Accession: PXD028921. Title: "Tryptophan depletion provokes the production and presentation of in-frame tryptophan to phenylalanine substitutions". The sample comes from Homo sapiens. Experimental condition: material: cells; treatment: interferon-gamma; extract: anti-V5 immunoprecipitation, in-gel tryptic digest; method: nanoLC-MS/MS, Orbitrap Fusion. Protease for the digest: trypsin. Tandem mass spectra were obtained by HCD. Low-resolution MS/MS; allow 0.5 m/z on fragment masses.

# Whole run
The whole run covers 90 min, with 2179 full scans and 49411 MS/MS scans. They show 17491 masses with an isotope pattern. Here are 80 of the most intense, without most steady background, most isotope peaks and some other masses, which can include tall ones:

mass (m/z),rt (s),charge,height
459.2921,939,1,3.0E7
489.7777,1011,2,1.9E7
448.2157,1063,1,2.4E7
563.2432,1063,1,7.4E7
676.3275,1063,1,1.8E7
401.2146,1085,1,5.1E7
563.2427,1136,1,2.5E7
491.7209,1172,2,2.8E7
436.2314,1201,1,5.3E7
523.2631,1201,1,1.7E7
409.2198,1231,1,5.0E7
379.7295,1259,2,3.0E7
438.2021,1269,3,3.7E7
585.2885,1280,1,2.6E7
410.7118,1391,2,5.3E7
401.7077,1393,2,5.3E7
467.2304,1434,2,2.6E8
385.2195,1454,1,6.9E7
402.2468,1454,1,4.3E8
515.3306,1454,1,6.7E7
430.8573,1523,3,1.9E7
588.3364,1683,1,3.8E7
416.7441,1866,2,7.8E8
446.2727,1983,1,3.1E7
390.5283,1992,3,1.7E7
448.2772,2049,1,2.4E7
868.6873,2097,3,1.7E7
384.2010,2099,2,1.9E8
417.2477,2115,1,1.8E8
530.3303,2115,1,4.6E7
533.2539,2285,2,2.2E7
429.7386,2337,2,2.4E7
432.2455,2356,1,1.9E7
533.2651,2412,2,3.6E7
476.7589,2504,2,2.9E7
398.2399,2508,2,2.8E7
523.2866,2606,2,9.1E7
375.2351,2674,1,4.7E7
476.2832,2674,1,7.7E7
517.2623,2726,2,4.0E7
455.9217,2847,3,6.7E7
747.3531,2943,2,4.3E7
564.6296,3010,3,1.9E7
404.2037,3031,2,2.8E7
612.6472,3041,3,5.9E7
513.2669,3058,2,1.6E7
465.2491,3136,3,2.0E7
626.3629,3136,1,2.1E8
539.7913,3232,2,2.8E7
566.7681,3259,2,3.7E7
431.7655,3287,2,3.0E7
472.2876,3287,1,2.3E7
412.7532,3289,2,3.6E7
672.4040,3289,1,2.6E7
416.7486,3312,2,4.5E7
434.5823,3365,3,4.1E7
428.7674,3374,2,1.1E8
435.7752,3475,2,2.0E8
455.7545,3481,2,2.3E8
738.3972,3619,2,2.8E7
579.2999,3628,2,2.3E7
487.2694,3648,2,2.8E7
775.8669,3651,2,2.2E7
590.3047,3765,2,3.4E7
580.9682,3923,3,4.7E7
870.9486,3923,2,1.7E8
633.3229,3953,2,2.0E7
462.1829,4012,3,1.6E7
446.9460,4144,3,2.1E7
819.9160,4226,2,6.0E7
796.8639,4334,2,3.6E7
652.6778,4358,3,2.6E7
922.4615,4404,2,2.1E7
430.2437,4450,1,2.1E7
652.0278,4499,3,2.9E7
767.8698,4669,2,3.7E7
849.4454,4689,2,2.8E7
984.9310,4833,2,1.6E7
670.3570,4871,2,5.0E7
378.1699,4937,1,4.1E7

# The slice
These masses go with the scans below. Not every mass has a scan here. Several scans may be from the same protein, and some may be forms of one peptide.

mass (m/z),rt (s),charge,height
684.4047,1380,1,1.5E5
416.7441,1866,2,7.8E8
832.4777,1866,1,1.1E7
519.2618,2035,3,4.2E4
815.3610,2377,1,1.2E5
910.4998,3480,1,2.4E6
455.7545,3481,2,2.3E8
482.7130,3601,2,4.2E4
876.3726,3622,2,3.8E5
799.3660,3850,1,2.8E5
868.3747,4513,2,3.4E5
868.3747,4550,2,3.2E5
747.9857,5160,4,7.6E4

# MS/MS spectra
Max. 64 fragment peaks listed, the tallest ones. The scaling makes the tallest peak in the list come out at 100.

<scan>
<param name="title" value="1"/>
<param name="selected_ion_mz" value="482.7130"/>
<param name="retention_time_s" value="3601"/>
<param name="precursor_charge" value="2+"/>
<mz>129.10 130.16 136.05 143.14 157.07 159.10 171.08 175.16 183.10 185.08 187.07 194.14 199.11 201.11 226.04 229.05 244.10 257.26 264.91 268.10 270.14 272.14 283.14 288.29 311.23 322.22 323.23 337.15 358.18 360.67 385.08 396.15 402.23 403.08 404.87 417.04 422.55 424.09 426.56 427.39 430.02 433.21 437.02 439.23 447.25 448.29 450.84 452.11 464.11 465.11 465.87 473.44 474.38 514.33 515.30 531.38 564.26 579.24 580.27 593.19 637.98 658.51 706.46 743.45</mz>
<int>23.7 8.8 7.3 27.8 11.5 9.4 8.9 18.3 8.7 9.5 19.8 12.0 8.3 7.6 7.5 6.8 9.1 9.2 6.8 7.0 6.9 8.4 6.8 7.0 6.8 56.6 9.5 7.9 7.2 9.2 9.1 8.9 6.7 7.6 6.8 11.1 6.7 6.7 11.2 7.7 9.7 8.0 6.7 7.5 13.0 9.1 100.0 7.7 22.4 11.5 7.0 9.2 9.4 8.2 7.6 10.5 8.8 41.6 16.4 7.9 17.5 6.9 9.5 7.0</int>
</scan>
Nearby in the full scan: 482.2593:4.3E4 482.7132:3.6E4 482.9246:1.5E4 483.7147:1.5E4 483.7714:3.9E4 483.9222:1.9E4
Matched peaks: {"322.22": "y2", "175.16": "y1", "580.27": "y4", "157.07": "y1-H2O", "257.26": "b2", "385.08": "b3", "514.33": "b4", "433.21": "y3-H2O"}
Sequence: QQQEEM[+15.9949]R
Probability correct: 90%
Source protein: Microtubule-actin cross-linking factor 1, isoforms 6/7 (MACF1, O94854) (or a close relative)

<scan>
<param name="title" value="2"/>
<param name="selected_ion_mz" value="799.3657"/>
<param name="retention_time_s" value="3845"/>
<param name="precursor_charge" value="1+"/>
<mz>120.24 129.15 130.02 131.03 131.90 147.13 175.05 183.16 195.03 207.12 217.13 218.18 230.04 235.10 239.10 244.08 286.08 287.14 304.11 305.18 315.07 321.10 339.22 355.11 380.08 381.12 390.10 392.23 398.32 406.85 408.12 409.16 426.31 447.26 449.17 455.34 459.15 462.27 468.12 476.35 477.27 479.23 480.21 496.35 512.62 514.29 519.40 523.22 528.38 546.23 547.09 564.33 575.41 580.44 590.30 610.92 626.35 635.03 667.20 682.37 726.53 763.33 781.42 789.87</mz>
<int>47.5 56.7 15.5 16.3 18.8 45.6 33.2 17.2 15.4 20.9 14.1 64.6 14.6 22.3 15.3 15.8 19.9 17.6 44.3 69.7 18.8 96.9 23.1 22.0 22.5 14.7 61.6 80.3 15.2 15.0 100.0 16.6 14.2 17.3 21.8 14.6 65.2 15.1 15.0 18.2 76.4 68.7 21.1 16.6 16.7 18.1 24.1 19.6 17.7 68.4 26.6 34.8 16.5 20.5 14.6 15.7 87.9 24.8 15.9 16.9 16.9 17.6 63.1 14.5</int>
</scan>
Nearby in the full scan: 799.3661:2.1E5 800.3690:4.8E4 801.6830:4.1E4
Matched peaks: {"408.12": "b3", "321.10": "b2", "626.35": "y6", "392.23": "y4", "477.27": "b4-H2O", "305.18": "y3", "479.23": "y5", "218.18": "y2", "781.42": "precursor-H2O", "390.10": "b3-H2O", "129.15": "y1-H2O", "147.13": "y1", "304.11": "b2-NH3", "564.33": "b5-H2O", "480.21": "y5 13C", "409.16": "b3 13C"}
Sequence: [+42.0106]-MFSSSAK
Probability correct: 99%
Source protein: Small ribosomal subunit protein eS7 (RPS7, P62081)

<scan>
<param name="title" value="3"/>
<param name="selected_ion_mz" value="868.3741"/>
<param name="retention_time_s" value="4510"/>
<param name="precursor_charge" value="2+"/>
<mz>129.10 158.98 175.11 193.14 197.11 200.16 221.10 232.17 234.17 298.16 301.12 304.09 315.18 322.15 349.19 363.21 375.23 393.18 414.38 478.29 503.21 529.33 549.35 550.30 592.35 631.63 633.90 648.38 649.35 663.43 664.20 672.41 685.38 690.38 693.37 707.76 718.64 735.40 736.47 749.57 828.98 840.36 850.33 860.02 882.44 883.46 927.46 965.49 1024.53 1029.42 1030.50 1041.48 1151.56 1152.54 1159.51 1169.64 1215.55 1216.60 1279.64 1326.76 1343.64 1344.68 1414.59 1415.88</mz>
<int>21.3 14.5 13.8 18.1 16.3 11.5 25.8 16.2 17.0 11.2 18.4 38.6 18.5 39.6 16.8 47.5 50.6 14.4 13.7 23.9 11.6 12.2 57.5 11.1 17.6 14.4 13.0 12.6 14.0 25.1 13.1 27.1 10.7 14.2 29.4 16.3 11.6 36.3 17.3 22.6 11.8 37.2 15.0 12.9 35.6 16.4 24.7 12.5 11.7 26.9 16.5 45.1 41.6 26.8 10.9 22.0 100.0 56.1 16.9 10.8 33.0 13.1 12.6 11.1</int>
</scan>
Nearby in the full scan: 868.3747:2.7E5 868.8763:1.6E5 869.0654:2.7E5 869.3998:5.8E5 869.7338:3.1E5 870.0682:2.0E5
Matched peaks: {"1215.55": "y11", "549.35": "y5", "1216.60": "y11 13C", "375.23": "b4-H2O", "363.21": "y3", "322.15": "b3", "304.09": "b3-H2O", "840.36": "y15++", "735.40": "y7", "882.44": "y8", "1343.64": "y12", "672.41": "y12++", "1029.42": "y9", "221.10": "b2", "478.29": "y4", "193.14": "a2", "736.47": "y7 13C", "1030.50": "y9 13C", "883.46": "y8 13C", "707.76": "y13++", "232.17": "y2", "393.18": "b4", "690.38": "b7-NH3", "175.11": "y1", "1344.68": "y12 13C", "648.38": "y6", "1414.59": "y13", "503.21": "b5-H2O", "1159.51": "a11"}
Sequence: GYTAQGEM[+15.9949]FSVADMGR
Probability correct: 99%
Source protein: Actin maturation protease (ACTMAP, Q5BKX5)

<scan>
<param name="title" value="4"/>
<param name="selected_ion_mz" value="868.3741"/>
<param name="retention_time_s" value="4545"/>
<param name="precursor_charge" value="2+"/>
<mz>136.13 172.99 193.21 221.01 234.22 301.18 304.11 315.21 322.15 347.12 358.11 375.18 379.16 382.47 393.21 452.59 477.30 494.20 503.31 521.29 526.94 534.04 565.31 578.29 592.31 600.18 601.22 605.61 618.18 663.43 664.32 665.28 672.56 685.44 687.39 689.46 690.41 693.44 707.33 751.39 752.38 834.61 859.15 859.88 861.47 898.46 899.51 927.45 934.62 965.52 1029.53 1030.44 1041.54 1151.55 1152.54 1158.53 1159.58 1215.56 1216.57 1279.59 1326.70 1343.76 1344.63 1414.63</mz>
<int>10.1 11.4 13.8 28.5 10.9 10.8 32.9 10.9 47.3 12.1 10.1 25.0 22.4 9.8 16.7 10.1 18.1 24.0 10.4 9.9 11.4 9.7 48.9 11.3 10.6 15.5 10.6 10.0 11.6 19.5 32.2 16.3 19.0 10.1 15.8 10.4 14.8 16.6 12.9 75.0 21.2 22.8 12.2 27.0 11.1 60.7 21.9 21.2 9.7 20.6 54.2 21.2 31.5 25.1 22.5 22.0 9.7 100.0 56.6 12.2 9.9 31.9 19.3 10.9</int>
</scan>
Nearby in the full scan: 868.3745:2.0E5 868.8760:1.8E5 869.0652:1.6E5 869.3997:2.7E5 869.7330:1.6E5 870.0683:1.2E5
Same precursor as scan 3. A modification may sit on another residue here, which would move the fragments between the two sites. Shared peaks include scan 3's b2, b3, b4, y9, y11, y12, y12++ and y13.
Matched peaks: {"1215.56": "y11", "751.39": "y7", "898.46": "y8", "1216.57": "y11 13C", "1029.53": "y9", "565.31": "y5", "322.15": "b3", "304.11": "b3-H2O", "664.32": "y6", "1343.76": "y12", "221.01": "b2", "375.18": "b4-H2O", "494.20": "y4", "379.16": "y3", "1158.53": "y10", "899.51": "y8 13C", "1030.44": "y9 13C", "752.38": "y7 13C", "1344.63": "y12 13C", "672.56": "y12++", "477.30": "y4-NH3", "393.21": "b4", "665.28": "y6 13C", "690.41": "b7-NH3", "193.21": "a2", "707.33": "b7", "578.29": "b6", "1414.63": "y13", "503.31": "b5-H2O", "136.13": "Imm-Y", "521.29": "b5", "1159.58": "y10 13C"}
Sequence: GYTAQGEMFSVADM[+15.9949]GR
Probability correct: 99%
Source protein: Actin maturation protease (ACTMAP, Q5BKX5)

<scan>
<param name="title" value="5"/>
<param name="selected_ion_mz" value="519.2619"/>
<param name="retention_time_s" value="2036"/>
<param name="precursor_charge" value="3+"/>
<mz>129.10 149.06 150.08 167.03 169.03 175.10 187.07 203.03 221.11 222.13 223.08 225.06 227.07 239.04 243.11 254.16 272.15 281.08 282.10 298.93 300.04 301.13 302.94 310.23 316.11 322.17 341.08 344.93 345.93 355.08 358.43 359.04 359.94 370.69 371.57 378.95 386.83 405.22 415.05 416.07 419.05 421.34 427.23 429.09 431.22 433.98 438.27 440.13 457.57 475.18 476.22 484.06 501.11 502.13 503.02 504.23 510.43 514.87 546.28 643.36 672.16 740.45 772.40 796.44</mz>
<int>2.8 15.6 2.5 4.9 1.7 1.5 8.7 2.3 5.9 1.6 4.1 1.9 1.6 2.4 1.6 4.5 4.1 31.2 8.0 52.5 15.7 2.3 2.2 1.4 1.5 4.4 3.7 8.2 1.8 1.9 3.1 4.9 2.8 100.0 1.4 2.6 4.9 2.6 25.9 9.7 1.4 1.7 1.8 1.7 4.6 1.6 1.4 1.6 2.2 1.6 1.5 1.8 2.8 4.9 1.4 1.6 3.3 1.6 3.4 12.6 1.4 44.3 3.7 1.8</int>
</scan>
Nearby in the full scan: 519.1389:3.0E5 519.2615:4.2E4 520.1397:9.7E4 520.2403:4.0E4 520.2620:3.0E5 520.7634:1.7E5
Matched peaks: {"370.69": "b8++", "298.93": "b4", "740.45": "b8", "281.08": "b4-H2O", "643.36": "b7", "129.10": "y1-H2O", "457.57": "y10++"}
Sequence: AAVGQESPGGLEAGNAK
Probability correct: 80%
Source protein: Sister chromatid cohesion protein PDS5 homolog A (PDS5A, Q29RF7), if the peptide is right

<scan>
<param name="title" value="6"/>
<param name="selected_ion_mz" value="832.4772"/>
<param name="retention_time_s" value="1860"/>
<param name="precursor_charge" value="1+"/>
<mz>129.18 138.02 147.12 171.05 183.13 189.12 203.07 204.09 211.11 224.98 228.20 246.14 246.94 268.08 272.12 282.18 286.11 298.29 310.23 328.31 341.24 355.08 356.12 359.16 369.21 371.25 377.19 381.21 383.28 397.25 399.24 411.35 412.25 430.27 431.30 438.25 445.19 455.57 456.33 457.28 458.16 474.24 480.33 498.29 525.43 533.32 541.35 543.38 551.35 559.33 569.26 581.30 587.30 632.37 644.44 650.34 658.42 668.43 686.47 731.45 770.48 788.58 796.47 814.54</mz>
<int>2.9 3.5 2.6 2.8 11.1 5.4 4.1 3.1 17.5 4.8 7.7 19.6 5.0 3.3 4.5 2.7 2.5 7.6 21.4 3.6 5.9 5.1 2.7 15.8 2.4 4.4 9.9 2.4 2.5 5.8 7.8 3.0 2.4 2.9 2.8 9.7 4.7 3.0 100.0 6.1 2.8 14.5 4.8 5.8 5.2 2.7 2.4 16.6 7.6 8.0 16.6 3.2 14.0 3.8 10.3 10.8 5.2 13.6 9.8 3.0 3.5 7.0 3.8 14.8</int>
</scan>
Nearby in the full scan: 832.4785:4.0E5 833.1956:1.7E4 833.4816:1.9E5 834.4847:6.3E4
Matched peaks: {"456.33": "y4", "246.14": "y2", "543.38": "y5", "569.26": "b6-H2O", "359.16": "b4-H2O", "814.54": "precursor-H2O", "474.24": "b5", "587.30": "b6", "668.43": "b7-H2O", "644.44": "y6", "377.19": "b4", "686.47": "b7", "559.33": "a6", "457.28": "y4 13C"}
Sequence: TSTSPIVK
Probability correct: 99%

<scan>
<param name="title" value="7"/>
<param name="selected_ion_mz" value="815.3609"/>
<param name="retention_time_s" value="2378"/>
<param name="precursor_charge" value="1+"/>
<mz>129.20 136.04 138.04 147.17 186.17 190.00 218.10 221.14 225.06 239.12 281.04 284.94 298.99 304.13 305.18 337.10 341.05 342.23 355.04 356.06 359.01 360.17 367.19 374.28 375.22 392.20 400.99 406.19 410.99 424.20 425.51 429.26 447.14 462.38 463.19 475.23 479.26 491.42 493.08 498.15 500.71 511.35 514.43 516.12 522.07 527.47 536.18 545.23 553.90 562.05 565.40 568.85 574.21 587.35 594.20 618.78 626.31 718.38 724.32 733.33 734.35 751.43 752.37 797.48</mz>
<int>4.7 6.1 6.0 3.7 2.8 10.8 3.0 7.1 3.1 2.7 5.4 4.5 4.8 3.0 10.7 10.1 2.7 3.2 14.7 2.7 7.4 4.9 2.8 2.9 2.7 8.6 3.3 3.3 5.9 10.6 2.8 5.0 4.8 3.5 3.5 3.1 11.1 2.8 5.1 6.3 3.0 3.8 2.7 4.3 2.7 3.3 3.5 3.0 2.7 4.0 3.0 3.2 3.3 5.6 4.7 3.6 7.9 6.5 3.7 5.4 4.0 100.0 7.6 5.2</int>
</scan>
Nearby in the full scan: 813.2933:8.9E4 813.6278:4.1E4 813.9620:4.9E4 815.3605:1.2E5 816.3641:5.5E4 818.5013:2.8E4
Against scan 2, the neutral mass is about 16.00 Da heavier. Recurring here: that scan's y3, y4 and y5. Moved by the same mass: that scan's b2 to 337.10, b3 to 424.20.
Matched peaks: {"479.26": "y5", "190.00": "b1", "305.18": "y3", "424.20": "b3", "337.10": "b2", "392.20": "y4"}
Sequence: [+42.0106]-M[+15.9949]FSSSAK
Probability correct: 99%
Source protein: Small ribosomal subunit protein eS7 (RPS7, P62081)

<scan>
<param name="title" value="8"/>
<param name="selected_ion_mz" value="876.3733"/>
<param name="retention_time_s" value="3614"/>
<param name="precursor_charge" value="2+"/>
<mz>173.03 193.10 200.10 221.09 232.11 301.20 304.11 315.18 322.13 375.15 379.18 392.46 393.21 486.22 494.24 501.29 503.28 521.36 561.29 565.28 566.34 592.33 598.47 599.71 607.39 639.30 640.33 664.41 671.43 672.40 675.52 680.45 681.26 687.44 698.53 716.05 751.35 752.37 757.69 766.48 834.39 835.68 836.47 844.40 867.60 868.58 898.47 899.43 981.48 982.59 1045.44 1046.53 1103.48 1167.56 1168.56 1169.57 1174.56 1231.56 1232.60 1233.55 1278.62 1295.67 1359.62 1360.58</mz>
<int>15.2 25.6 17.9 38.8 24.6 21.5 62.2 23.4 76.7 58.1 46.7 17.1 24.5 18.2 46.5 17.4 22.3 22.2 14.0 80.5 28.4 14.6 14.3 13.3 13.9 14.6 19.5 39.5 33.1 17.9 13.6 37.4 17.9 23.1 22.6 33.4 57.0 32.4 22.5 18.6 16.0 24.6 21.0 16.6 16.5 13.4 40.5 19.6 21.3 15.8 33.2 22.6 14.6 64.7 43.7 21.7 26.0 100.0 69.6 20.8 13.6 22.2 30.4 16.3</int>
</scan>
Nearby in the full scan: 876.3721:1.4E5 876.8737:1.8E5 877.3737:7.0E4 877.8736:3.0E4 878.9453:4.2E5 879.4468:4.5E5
Relative to scan 3, this peptide measures about 16.00 Da heavier. The peaks in common include that scan's b2, b3, b4 and y2. Shifted by that mass: that scan's y3 to 379.18, y4 to 494.24, y5 to 565.28, y6 to 664.41, y7 to 751.35.
Matched peaks: {"1231.56": "y11", "565.28": "y5", "322.13": "b3", "1232.60": "y11 13C", "304.11": "b3-H2O", "375.15": "b4-H2O", "751.35": "y7", "379.18": "y3", "494.24": "y4", "898.47": "y8", "664.41": "y6", "221.09": "b2", "680.45": "y12++", "716.05": "y13++", "1045.44": "y9", "752.37": "y7 13C", "1359.62": "y12", "566.34": "y5 13C", "1174.56": "y10", "193.10": "a2", "232.11": "y2", "393.21": "b4", "1046.53": "y9 13C", "503.28": "b5-H2O", "521.36": "b5", "899.43": "y8 13C", "766.48": "y14++", "867.60": "precursor-H2O++", "1360.58": "y12 13C", "561.29": "b6-NH3", "607.39": "y11-H2O++"}
Sequence: GYTAQGEM[+15.9949]FSVADM[+15.9949]GR
Probability correct: 99%
Source protein: Actin maturation protease (ACTMAP, Q5BKX5)

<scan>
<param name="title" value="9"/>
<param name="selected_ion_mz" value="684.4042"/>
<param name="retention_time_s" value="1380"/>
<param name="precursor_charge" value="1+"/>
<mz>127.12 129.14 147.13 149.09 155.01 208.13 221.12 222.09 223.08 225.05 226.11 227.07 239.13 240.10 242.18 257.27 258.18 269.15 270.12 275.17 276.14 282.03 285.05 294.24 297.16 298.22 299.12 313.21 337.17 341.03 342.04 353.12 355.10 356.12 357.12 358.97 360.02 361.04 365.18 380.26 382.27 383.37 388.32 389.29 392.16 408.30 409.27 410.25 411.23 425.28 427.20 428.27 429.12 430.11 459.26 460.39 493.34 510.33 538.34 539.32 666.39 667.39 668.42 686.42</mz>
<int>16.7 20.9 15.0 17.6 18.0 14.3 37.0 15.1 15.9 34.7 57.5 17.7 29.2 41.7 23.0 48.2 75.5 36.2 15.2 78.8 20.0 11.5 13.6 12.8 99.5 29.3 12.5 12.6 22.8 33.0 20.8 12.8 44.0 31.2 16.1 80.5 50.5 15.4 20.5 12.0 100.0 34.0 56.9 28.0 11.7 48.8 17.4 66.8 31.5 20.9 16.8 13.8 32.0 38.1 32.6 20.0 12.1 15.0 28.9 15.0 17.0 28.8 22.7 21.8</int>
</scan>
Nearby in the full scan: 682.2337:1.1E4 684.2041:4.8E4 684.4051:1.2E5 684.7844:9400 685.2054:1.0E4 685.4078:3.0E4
Matched peaks: {"382.27": "a5", "297.16": "b4", "275.17": "y2", "258.18": "y2-NH3", "410.25": "b5", "226.11": "b3", "388.32": "y3", "269.15": "a4", "459.26": "y4", "538.34": "b6", "667.39": "precursor-NH3", "129.14": "y1-H2O", "155.01": "b2", "666.39": "precursor-H2O", "127.12": "a2", "510.33": "a6", "147.13": "y1", "392.16": "b5-H2O"}
Sequence: GPAAIQK
Probability correct: 95%
Source protein: Keratin, type I cytoskeletal 9 (KRT9, P35527) (or a close relative), a common contaminant

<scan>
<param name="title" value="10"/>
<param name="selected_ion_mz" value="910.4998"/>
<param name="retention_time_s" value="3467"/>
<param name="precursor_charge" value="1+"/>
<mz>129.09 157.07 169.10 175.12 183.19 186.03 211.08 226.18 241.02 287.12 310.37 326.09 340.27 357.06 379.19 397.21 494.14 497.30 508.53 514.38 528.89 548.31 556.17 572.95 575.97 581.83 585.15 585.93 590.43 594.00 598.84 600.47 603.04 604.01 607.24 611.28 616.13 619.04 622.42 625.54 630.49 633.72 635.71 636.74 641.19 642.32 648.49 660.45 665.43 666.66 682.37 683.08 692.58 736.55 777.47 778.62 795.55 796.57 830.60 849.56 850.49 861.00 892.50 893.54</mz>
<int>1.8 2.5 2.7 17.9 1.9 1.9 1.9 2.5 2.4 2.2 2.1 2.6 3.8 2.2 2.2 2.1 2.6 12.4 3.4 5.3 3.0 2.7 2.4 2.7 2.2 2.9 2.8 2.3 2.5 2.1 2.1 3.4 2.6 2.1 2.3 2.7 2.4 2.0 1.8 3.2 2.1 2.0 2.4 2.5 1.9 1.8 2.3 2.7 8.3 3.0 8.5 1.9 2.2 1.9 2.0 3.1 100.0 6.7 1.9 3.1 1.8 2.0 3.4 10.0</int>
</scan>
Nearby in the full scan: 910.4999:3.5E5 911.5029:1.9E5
Matched peaks: {"795.55": "y7", "175.12": "y1", "497.30": "y4-NH3", "893.54": "precursor-NH3", "682.37": "y6", "665.43": "y6-NH3", "796.57": "y7 13C"}
Sequence: DLPAPIER
Probability correct: 99%

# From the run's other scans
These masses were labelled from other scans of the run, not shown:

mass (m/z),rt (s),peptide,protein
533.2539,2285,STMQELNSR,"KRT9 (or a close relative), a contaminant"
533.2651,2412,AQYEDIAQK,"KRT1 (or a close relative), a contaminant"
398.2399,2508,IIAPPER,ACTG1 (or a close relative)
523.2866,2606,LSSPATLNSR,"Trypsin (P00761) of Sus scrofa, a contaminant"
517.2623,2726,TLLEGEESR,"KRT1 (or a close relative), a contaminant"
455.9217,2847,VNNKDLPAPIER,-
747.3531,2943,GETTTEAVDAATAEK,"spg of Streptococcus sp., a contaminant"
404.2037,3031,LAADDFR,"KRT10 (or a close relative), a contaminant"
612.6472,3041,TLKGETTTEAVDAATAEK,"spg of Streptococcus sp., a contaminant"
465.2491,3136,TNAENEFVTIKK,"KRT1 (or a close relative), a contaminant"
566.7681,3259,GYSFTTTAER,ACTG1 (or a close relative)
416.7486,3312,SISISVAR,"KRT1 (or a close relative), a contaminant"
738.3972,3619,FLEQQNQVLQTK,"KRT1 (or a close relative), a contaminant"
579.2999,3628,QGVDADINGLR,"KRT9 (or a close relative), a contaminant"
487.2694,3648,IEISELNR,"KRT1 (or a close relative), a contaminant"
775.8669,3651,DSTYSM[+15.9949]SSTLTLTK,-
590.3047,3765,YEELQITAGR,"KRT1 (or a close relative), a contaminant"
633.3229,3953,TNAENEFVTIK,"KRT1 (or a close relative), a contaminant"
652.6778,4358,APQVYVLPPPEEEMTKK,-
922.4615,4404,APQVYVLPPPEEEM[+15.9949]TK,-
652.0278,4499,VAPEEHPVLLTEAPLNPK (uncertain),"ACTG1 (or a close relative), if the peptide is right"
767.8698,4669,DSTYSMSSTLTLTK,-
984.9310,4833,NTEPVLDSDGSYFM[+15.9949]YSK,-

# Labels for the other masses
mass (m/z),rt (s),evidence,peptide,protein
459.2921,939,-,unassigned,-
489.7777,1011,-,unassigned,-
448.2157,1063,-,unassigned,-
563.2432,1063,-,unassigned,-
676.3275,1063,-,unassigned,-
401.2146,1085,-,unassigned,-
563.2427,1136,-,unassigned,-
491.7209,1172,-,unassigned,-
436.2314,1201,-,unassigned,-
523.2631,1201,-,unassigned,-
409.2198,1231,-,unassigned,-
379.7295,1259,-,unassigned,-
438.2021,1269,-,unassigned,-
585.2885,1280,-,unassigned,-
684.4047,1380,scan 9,GPAAIQK,"KRT9 (or a close relative), a contaminant"
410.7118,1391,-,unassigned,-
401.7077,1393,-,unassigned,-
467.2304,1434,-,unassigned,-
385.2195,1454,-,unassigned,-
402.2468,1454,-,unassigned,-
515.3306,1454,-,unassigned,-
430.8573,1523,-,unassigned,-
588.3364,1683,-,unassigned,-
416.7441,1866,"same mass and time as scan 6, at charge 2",TSTSPIVK,-
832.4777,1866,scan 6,TSTSPIVK,-
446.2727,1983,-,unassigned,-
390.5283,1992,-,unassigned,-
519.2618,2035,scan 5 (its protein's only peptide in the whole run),AAVGQESPGGLEAGNAK (uncertain),"PDS5A, if the peptide is right (rests on one peptide)"
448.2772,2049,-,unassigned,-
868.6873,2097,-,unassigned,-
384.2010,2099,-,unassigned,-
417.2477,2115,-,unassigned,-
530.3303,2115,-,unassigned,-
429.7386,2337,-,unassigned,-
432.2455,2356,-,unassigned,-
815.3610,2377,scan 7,[+42.0106]-M[+15.9949]FSSSAK,RPS7
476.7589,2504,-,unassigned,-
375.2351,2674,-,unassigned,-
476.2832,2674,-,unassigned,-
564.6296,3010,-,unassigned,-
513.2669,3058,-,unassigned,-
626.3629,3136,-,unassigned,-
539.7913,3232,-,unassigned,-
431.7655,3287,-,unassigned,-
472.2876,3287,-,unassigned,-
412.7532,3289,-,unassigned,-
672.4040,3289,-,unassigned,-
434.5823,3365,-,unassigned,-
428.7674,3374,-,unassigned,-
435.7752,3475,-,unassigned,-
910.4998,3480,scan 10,DLPAPIER,-
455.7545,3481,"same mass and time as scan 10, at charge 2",DLPAPIER,-
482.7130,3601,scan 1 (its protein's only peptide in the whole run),QQQEEM[+15.9949]R,MACF1 (or a close relative) (rests on one peptide)
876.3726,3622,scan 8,GYTAQGEM[+15.9949]FSVADM[+15.9949]GR,ACTMAP
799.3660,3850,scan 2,[+42.0106]-MFSSSAK,RPS7
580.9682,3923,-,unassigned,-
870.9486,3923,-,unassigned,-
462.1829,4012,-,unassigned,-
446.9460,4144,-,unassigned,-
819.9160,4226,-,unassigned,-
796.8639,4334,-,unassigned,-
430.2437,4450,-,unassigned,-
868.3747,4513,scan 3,GYTAQGEM[+15.9949]FSVADMGR,ACTMAP
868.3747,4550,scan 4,GYTAQGEMFSVADM[+15.9949]GR,ACTMAP
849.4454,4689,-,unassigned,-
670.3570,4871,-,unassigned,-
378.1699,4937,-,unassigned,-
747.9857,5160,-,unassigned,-